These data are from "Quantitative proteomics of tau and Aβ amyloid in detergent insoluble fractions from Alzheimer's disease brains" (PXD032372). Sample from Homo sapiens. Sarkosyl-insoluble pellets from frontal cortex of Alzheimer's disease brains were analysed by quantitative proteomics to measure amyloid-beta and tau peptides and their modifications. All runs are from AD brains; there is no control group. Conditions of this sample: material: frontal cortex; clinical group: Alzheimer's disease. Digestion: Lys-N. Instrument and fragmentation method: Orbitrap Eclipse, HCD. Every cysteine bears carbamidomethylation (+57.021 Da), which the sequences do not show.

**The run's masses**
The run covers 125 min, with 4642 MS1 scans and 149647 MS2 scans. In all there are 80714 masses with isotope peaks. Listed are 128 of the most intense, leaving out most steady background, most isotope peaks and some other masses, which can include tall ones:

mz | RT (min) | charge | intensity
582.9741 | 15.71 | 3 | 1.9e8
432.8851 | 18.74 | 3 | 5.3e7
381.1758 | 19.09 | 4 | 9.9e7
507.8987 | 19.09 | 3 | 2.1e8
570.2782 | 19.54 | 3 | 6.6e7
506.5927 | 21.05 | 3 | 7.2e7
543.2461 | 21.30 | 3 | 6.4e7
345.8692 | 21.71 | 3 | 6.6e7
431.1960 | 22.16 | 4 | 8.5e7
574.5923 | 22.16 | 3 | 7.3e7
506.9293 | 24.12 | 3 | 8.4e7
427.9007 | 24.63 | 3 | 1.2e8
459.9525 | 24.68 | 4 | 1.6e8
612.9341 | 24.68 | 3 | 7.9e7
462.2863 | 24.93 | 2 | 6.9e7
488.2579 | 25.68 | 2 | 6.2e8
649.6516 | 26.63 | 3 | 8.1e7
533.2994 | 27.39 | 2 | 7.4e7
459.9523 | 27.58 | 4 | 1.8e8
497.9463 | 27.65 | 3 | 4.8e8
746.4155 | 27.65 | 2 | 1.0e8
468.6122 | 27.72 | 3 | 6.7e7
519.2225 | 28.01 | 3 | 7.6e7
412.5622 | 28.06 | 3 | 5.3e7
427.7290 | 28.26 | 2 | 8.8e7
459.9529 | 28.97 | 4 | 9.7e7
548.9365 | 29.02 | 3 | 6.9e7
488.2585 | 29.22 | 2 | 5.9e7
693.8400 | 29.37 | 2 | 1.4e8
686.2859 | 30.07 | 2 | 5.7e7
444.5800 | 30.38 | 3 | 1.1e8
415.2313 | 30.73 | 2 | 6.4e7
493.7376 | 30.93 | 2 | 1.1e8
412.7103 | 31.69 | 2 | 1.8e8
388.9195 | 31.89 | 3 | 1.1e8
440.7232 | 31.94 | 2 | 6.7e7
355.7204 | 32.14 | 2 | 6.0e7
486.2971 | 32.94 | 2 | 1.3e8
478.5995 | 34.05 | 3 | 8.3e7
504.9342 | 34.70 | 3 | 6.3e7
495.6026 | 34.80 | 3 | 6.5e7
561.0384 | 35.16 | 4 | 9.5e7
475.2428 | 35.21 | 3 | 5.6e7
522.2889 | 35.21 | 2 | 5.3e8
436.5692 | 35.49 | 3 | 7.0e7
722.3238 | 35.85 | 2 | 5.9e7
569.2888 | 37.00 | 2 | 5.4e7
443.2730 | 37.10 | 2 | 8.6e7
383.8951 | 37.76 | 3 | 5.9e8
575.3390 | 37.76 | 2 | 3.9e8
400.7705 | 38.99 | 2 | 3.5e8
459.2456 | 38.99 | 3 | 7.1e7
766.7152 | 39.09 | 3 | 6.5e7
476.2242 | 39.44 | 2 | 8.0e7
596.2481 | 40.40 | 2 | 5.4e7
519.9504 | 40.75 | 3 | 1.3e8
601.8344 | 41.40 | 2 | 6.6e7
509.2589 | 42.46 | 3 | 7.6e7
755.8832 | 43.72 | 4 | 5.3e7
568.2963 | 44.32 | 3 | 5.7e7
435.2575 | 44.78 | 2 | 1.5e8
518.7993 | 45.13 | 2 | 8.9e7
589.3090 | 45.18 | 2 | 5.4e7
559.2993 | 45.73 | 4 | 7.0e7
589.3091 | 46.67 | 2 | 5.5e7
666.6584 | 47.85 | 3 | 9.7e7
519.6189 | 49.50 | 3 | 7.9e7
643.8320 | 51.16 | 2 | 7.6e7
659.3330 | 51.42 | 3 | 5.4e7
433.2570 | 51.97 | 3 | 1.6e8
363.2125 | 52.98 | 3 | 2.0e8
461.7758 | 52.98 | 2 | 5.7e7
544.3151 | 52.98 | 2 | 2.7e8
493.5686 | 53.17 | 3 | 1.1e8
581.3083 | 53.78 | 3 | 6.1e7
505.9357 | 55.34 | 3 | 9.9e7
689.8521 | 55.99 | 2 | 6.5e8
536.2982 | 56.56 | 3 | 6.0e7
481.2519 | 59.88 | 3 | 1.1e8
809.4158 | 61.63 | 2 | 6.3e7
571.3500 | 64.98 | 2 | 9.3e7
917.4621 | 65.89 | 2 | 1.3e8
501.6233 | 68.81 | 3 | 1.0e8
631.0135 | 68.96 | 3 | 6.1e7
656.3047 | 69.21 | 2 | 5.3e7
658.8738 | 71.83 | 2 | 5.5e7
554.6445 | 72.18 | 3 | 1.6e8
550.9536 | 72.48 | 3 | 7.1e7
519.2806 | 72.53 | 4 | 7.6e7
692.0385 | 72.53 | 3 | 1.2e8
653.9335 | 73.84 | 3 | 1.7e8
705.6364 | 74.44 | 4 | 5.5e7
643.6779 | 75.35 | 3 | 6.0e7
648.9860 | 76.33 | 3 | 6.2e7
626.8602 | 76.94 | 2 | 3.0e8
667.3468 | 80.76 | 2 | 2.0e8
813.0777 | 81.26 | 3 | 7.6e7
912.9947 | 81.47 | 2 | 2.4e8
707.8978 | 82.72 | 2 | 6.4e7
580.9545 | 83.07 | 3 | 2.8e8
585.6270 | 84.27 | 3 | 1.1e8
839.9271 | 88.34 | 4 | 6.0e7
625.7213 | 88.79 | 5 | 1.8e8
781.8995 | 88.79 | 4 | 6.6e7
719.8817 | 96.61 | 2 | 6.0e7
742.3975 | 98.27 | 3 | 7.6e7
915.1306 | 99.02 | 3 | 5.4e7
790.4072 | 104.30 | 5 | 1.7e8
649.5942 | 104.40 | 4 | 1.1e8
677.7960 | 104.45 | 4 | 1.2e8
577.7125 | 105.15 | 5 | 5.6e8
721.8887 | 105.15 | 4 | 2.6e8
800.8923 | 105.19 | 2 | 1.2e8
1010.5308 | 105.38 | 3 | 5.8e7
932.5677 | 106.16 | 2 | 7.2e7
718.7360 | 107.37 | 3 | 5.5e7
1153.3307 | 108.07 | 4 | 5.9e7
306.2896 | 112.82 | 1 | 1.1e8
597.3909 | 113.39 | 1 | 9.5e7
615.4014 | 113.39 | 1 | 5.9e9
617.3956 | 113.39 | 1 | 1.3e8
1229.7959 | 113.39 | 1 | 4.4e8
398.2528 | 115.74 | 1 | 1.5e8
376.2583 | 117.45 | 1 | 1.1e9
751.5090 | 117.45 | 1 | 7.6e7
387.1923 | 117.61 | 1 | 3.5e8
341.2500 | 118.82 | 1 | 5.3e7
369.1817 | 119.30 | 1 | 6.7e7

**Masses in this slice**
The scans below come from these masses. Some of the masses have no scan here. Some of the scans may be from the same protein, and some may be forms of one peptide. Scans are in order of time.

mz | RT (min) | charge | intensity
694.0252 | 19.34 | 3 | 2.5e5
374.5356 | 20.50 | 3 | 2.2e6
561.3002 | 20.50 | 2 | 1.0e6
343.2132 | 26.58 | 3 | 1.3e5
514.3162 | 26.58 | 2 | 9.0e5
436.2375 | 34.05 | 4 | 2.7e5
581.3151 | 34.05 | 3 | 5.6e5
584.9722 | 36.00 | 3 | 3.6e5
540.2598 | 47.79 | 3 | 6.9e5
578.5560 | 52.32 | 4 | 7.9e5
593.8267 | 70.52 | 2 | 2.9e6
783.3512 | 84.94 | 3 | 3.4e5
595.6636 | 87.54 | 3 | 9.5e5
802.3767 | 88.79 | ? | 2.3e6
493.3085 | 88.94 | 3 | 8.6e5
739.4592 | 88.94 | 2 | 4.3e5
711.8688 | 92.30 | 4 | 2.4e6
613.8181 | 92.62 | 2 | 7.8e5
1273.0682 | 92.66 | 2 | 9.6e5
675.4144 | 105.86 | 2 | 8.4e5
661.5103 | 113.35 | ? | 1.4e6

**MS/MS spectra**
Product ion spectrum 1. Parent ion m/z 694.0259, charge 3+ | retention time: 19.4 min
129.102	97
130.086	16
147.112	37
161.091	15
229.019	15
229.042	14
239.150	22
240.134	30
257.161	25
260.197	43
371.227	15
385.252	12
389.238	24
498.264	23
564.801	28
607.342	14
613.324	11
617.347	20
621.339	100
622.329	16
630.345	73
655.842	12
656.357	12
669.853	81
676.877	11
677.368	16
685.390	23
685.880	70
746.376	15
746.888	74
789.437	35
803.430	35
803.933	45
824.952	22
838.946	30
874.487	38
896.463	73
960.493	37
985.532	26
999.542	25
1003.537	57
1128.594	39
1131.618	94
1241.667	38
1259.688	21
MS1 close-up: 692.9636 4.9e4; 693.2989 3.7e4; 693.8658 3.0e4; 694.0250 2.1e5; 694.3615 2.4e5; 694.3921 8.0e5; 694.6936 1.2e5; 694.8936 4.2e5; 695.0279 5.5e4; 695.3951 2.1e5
Top hit: KTRSSRHTQGAQPGLADQAA
Posterior probability: 90%
Assigned peaks: 161.09 is y(2); 669.85 is b(12)(2+); 746.89 is b(14)(2+); 803.43 is b(15)(2+); 803.93 is b(15)(2+) 13C; 838.95 is b(16)(2+); 896.46 is b(17)(2+); 960.49 is b(18)(2+)

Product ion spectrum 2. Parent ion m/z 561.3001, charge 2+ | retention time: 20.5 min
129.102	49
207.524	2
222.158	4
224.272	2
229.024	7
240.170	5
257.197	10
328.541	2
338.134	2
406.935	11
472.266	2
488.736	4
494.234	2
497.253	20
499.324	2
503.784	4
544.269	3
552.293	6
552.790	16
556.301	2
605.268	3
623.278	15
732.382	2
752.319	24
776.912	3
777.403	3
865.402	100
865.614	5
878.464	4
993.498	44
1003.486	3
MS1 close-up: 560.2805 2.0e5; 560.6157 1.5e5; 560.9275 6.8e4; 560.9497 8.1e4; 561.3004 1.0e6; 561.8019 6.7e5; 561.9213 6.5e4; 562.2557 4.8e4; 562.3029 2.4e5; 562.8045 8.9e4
Top hit: KKLEERGFD
Posterior probability: 99%
Assigned peaks: 240.17 is b(2)-NH3; 257.20 is b(2); 338.13 is y(3); 488.74 is y(8)-NH3(2+); 494.23 is y(4); 497.25 is y(8)(2+); 499.32 is b(4); 552.29 is prec-H2O(2+); 552.79 is prec-NH3(2+); 605.27 is y(5)-H2O; 623.28 is y(5); 752.32 is y(6); 865.40 is y(7); 993.50 is y(8)

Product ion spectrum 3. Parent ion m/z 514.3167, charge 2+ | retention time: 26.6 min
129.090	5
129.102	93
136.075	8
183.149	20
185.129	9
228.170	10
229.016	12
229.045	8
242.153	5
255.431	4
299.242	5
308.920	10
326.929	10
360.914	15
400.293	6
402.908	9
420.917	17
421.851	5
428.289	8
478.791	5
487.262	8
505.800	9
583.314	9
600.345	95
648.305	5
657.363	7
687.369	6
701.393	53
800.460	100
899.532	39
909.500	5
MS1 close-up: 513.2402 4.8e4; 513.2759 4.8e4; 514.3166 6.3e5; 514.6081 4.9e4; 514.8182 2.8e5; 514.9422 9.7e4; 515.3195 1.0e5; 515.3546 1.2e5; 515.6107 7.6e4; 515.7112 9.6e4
Top hit: KVVTPGASRL
Posterior probability: 90%
Assigned peaks: 228.17 is b(2); 299.24 is a(3); 400.29 is a(4); 428.29 is b(4); 505.80 is prec-NH3(2+); 583.31 is y(6)-NH3; 600.35 is y(6); 701.39 is y(7); 800.46 is y(8); 899.53 is y(9)

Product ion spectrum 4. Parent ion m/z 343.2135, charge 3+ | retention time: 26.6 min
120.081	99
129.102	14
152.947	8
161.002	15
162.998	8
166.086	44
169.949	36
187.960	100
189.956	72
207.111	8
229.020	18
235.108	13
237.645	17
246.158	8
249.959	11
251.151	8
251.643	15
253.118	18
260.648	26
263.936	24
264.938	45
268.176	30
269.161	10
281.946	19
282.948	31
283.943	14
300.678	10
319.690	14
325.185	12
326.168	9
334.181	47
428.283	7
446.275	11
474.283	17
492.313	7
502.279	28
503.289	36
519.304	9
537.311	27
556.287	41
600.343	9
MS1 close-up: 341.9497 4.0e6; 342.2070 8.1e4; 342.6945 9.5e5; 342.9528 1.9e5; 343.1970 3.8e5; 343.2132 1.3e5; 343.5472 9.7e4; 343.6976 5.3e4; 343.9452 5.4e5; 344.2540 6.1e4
Top hit: KVVTPGASRL
Posterior probability: 90%
Assigned peaks: 300.68 is y(6)(2+); 428.28 is b(4); 446.28 is y(4); 503.29 is y(5); 600.34 is y(6)

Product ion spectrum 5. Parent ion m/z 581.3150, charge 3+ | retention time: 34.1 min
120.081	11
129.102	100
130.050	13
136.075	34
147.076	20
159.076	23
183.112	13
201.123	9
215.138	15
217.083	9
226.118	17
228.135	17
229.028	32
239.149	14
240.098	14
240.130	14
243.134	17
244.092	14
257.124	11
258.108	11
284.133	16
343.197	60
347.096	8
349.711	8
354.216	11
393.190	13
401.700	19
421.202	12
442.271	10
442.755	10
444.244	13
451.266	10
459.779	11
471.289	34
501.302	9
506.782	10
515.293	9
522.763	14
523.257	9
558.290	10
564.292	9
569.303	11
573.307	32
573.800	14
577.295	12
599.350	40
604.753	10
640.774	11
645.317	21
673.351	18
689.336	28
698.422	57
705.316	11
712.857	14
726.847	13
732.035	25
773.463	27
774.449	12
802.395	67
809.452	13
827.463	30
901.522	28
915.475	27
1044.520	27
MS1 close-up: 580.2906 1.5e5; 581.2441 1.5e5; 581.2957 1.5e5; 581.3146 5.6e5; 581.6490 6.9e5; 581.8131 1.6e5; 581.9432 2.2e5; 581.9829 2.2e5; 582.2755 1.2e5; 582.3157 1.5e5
Top hit: KKAESEELEVQKPQV
Posterior probability: 99%
Assigned peaks: 129.10 is b(2)(2+); 215.14 is internal-EL-CO; 217.08 is internal-ES; 226.12 is internal-PQ; 228.14 is y(2)-H2O; 243.13 is internal-EL; 343.20 is y(3); 349.71 is y(6)(2+); 354.22 is internal-QKP; 393.19 is b(7)-NH3(2+); 401.70 is b(7)(2+); 471.29 is y(4); 522.76 is b(9)(2+); 599.35 is y(5); 673.35 is b(6); 698.42 is y(6); 802.40 is b(7); 809.45 is y(7)-H2O; 827.46 is y(7); 915.48 is b(8); 1044.52 is b(9)

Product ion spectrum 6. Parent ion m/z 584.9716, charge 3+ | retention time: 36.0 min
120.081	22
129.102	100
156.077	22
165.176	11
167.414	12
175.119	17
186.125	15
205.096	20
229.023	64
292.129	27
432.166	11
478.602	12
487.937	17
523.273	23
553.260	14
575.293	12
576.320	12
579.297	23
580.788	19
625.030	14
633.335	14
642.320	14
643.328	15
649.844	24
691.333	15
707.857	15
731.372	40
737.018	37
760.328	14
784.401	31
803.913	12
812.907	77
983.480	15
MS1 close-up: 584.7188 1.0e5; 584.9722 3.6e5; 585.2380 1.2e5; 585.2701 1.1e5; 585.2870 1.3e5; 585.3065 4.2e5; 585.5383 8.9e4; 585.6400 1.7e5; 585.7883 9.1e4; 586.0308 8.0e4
Top hit: KGPGDSTRPSKPGPVSW
Posterior probability: 99%
Assigned peaks: 186.13 is b(2); 205.10 is y(1); 292.13 is y(2); 579.30 is prec-NH3(3+); 633.34 is b(13)(2+); 642.32 is y(6); 649.84 is y(12)(2+); 784.40 is y(15)(2+); 803.91 is y(16)-H2O(2+); 812.91 is y(16)(2+); 983.48 is b(10)

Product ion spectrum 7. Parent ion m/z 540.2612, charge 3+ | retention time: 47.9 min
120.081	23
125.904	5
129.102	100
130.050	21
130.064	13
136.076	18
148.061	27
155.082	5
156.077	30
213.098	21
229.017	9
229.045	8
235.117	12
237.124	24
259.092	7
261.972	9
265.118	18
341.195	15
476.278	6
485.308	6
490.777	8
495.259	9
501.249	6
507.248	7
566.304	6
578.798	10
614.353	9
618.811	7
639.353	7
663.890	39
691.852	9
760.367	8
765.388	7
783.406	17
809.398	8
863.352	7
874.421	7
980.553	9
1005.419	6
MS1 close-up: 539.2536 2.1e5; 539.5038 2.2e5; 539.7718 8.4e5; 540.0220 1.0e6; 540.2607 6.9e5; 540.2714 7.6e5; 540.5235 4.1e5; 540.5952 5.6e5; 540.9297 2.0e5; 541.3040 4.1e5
Top hit: KAVSVEAAERDWEE
Posterior probability: 90%
Assigned peaks: 130.05 is y(1)-H2O; 148.06 is y(1); 259.09 is y(2)-H2O; 485.31 is b(5); 578.80 is b(11)(2+); 614.35 is b(6); 863.35 is y(6); 1005.42 is y(8)

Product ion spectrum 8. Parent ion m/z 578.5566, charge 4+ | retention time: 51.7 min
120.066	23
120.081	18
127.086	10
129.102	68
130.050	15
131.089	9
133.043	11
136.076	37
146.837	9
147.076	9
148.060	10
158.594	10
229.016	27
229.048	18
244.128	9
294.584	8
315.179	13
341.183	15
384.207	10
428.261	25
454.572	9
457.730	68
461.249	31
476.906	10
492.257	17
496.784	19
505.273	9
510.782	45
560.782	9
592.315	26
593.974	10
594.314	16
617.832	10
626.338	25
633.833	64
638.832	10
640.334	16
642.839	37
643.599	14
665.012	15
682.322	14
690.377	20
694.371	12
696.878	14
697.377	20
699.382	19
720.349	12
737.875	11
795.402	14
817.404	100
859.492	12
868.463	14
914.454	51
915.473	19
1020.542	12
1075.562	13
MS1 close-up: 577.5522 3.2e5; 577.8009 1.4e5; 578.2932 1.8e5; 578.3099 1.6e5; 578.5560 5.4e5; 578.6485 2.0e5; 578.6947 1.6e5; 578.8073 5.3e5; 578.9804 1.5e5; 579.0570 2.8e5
Top hit: KGQPREPQVYTLPPSRDELT
Posterior probability: 90%
Assigned peaks: 120.07 is y(1); 136.08 is imm. Y; 457.73 is y(8)(2+); 461.25 is b(8)(2+); 505.27 is y(9)-H2O(2+); 510.78 is b(9)(2+); 592.32 is b(10)(2+); 633.83 is b(11)-H2O(2+); 642.84 is b(11)(2+); 690.38 is b(12)-H2O(2+); 699.38 is b(12)(2+); 720.35 is y(6); 817.40 is y(7); 914.45 is y(8)

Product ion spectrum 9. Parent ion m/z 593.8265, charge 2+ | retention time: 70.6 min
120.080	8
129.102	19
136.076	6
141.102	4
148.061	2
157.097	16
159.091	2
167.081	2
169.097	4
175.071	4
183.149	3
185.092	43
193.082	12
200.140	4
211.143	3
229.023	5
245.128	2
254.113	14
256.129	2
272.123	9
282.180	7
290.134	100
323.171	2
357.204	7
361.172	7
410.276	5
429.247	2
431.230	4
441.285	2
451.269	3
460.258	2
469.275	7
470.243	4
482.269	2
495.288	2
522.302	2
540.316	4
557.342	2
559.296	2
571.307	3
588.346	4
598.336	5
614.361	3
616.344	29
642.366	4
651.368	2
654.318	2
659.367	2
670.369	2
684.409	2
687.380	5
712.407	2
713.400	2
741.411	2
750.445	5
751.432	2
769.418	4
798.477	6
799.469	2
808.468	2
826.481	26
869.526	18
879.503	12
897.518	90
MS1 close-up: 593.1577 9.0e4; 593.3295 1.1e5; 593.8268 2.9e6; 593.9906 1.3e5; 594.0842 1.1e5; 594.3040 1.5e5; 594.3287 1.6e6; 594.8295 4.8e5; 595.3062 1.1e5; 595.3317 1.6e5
Top hit: KGPSVFPLAPSS
Posterior probability: 99%
Assigned peaks: 120.08 is imm. F; 157.10 is internal-PS-CO; 167.08 is internal-PS-H2O; 169.10 is b(2)-NH3; 175.07 is y(2)-H2O; 183.15 is internal-PL-CO; 185.09 is internal-PS; 193.08 is y(2); 211.14 is internal-PL; 245.13 is internal-FP; 256.13 is internal-APS; 272.12 is y(3)-H2O; 282.18 is internal-PLA; 290.13 is y(3); 357.20 is b(7)(2+); 361.17 is y(4); 429.25 is internal-FPLA; 431.23 is internal-PSVF; 441.29 is a(5); 451.27 is b(5)-H2O; 469.28 is b(5); 571.31 is y(6); 588.35 is a(6); 598.34 is b(6)-H2O; 616.34 is b(6); 713.40 is b(7); 808.47 is b(8)-H2O; 826.48 is b(8); 869.53 is a(9); 879.50 is b(9)-H2O; 897.52 is b(9)

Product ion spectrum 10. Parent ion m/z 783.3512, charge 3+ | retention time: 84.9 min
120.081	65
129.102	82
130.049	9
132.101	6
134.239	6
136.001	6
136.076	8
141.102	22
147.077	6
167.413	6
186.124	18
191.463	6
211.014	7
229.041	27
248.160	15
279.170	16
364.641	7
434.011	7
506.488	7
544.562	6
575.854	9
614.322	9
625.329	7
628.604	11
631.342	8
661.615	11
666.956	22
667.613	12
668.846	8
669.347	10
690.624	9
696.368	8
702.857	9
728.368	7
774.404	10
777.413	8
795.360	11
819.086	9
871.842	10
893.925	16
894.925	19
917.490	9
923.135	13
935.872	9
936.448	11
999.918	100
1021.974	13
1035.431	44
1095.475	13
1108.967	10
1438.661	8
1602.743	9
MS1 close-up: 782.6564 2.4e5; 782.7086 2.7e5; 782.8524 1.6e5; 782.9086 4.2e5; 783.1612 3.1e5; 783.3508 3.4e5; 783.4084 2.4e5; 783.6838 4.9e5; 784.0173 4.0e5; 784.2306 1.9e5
Top hit: KQSRDCFGCLREWCDAFL
Posterior probability: 60%
Other candidates: something unlisted (prob. 40%)
Assigned peaks: 120.08 is b(2)-H2O(2+); 132.10 is y(1); 279.17 is y(2); 999.92 is b(15)(2+); 1035.43 is b(16)(2+); 1108.97 is b(17)(2+)

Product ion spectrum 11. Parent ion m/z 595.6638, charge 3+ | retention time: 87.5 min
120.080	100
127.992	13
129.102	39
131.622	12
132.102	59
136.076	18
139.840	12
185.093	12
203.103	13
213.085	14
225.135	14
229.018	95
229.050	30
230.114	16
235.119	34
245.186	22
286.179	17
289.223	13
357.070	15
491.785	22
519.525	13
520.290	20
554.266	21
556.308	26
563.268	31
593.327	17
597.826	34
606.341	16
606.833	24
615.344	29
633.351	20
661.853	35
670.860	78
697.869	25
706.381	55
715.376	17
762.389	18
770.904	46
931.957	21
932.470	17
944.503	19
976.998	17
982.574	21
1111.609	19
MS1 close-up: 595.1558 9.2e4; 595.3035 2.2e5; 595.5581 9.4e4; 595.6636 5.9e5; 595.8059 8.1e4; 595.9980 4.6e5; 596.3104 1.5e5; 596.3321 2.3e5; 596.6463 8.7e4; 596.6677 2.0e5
Top hit: KDINRLLEETQAELL
Posterior probability: 99%
Assigned peaks: 132.10 is y(1); 230.11 is internal-TQ; 245.19 is y(2); 491.79 is b(8)(2+); 556.31 is b(9)(2+); 597.83 is b(10)-H2O(2+); 606.83 is b(10)(2+); 661.85 is b(11)-H2O(2+); 670.86 is b(11)(2+); 697.87 is b(12)-NH3(2+); 706.38 is b(12)(2+); 762.39 is b(13)-NH3(2+); 770.90 is b(13)(2+); 982.57 is b(8); 1111.61 is b(9)

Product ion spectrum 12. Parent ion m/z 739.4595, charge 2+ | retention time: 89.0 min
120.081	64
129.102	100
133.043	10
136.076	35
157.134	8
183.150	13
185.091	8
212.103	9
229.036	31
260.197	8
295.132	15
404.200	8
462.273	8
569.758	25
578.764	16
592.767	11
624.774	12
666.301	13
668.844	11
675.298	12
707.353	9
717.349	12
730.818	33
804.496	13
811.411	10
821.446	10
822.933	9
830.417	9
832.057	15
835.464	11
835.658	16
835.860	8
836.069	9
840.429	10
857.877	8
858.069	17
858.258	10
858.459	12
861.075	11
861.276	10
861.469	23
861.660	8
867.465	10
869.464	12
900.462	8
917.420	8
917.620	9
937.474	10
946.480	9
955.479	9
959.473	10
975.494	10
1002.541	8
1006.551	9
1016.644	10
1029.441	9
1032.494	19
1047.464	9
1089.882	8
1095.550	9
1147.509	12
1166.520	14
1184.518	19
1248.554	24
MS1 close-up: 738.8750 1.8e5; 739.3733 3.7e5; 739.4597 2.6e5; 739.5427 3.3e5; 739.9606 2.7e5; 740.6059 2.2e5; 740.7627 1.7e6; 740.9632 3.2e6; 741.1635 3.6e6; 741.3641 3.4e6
Top hit: KAYVVLGQFLVLK
Posterior probability: 90%
Assigned peaks: 120.08 is imm. F; 129.10 is y(1)-H2O; 136.08 is imm. Y; 260.20 is y(2); 462.27 is b(4); 804.50 is y(7); 1016.64 is y(9)

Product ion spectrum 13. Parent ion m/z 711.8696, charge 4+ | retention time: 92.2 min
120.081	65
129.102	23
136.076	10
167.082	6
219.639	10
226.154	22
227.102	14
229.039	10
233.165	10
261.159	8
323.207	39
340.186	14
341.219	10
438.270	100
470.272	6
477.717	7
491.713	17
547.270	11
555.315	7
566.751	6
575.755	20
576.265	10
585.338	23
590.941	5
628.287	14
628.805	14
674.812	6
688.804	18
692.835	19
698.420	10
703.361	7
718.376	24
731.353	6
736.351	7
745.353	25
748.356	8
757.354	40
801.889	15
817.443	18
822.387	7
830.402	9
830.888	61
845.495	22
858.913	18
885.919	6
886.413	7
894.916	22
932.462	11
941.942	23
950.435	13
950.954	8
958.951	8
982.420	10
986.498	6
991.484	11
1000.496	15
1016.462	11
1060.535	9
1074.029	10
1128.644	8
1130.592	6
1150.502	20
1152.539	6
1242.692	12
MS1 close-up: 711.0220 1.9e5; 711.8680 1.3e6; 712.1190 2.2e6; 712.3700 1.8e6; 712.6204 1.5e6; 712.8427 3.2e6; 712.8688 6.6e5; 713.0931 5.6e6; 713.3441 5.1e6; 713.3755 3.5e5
Top hit: KTHTCPPCPAPELLGGPSVFLFPPKP
Posterior probability: 99%
Assigned peaks: 120.08 is imm. F; 219.64 is y(4)(2+); 227.10 is internal-PE; 233.17 is internal-FL-CO; 261.16 is internal-FL; 323.21 is y(3)-H2O; 340.19 is internal-PEL; 341.22 is y(3); 438.27 is y(4); 470.27 is internal-FPPK; 491.71 is b(8)(2+); 566.75 is b(10)-H2O(2+); 575.76 is b(10)(2+); 585.34 is y(5); 628.29 is b(5); 688.80 is b(12)(2+); 698.42 is y(6); 736.35 is b(13)-H2O(2+); 745.35 is b(13)(2+); 801.89 is b(14)(2+); 822.39 is b(7); 830.40 is b(15)(2+); 845.50 is y(7); 858.91 is b(16)(2+); 941.94 is b(18)-H2O(2+); 950.95 is b(18)(2+); 982.42 is b(8); 991.48 is b(19)-H2O(2+); 1000.50 is b(19)(2+); 1074.03 is b(20)(2+); 1128.64 is y(10); 1150.50 is b(10); 1242.69 is y(12)
Apparently also in the isolation window: KPITDYVDQQFEQYFRDESGLNR (4+), giving 226.15 is b(2); 555.32 is b(5); 718.38 is b(6); 817.44 is b(7); 1060.54 is b(9)

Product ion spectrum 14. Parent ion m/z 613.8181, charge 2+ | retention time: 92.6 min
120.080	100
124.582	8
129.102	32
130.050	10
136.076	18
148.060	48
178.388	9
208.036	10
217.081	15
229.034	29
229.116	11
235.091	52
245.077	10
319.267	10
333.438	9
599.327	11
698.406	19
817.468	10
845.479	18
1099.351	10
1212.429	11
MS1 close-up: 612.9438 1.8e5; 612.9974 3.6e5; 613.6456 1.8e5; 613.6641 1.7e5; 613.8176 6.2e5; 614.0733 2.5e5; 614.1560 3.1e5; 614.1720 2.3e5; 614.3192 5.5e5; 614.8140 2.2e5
Top hit: KLLDEVFFSE
Posterior probability: 90%
Assigned peaks: 120.08 is imm. F; 130.05 is y(1)-H2O; 148.06 is y(1); 217.08 is y(2)-H2O; 229.12 is internal-LD; 235.09 is y(2); 245.08 is internal-DE; 698.41 is b(6); 845.48 is b(7)

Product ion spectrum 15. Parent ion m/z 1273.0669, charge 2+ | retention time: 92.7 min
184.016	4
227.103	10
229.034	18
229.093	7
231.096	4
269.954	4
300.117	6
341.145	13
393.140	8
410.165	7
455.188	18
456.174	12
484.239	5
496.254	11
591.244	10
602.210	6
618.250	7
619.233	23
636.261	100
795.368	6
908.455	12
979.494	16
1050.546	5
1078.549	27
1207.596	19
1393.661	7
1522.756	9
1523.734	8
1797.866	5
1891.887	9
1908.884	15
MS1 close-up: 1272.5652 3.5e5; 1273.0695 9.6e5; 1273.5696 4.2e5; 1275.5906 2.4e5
Top hit: KGFYPSDIAVEWESNGQPENNY as its M+1 isotope
Posterior probability: 85%
Other candidates: something unlisted (prob. 15%)
Assigned peaks: 227.10 is internal-PE; 229.09 is internal-NN; 300.12 is internal-PSD; 341.15 is internal-PEN; 393.14 is y(3)-NH3; 410.17 is y(3); 455.19 is internal-PENN; 484.24 is internal-PSDIA; 496.25 is b(4); 618.25 is y(5)-H2O; 619.23 is y(5)-NH3; 636.26 is y(5); 795.37 is b(7); 908.46 is b(8); 979.49 is b(9); 1078.55 is b(10); 1207.60 is b(11); 1393.66 is b(12); 1891.89 is b(17)-NH3; 1908.88 is b(17)

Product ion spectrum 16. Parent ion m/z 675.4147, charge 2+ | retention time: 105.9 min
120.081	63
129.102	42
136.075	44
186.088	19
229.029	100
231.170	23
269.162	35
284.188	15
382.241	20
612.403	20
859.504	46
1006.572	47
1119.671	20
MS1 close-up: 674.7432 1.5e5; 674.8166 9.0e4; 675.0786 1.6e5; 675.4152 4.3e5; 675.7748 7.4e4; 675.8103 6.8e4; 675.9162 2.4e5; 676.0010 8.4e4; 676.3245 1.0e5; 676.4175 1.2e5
Top hit: KAYVVLGQFLVL
Posterior probability: 90%
Assigned peaks: 120.08 is imm. F; 136.08 is imm. Y; 186.09 is internal-GQ; 231.17 is y(2); 859.50 is b(8); 1006.57 is b(9); 1119.67 is b(10)

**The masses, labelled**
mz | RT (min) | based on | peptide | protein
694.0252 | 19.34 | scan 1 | KTRSSRHTQGAQPGLADQAA | SRCIN1
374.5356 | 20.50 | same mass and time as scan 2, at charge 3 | KKLEERGFD | BANF1
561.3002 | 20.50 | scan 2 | KKLEERGFD | BANF1
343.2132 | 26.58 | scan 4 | KVVTPGASRL | SRCIN1
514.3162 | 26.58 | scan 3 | KVVTPGASRL | SRCIN1
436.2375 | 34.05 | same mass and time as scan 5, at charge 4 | KKAESEELEVQKPQV | SRCIN1
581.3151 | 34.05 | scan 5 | KKAESEELEVQKPQV | SRCIN1
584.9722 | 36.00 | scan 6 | KGPGDSTRPSKPGPVSW | SCO1
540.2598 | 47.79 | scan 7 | KAVSVEAAERDWEE | SRCIN1
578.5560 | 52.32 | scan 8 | KGQPREPQVYTLPPSRDELT | Immunoglobulin gamma-1 heavy chain (P0DOX5) (or a close relative)
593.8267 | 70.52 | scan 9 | KGPSVFPLAPSS | Immunoglobulin gamma-1 heavy chain (P0DOX5) (or a close relative)
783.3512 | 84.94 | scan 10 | KQSRDCFGCLREWCDAFL (uncertain) | BANF1, if the peptide is right
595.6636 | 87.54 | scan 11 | KDINRLLEETQAELL | SRCIN1
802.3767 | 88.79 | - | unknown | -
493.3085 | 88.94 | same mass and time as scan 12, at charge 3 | KAYVVLGQFLVLK | BANF1
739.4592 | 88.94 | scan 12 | KAYVVLGQFLVLK | BANF1
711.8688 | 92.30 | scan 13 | KTHTCPPCPAPELLGGPSVFLFPPKP | Immunoglobulin gamma-1 heavy chain (P0DOX5) (or a close relative)
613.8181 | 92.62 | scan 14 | KLLDEVFFSE | PSMA4
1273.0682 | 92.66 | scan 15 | KGFYPSDIAVEWESNGQPENNY as its M+1 isotope | Immunoglobulin gamma-1 heavy chain (P0DOX5) (or a close relative)
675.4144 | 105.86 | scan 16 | KAYVVLGQFLVL | BANF1
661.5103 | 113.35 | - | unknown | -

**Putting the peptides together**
- Scans 1, 3, 4, 5, 7 and 11: 5 peptides of SRC kinase signaling inhibitor 1 (SRCIN1, Q9C0H9). These scans cover residues 115-134, 904-917, 928-942, 1039-1053 and 1100-1109 of its 1183 residues.
- Scans 2, 12 and 16: 3 peptides of Barrier-to-autointegration factor (BANF1, O75531). These scans cover residues 32-53 of its 89 residues. Scan 10 may belong here too.
- Scans 8, 9, 13 and 15: 4 peptides of Immunoglobulin gamma-1 heavy chain (P0DOX5). These scans cover residues 123-134, 224-249, 342-361 and 372-393 of its 449 residues. Each could also come from a close relative.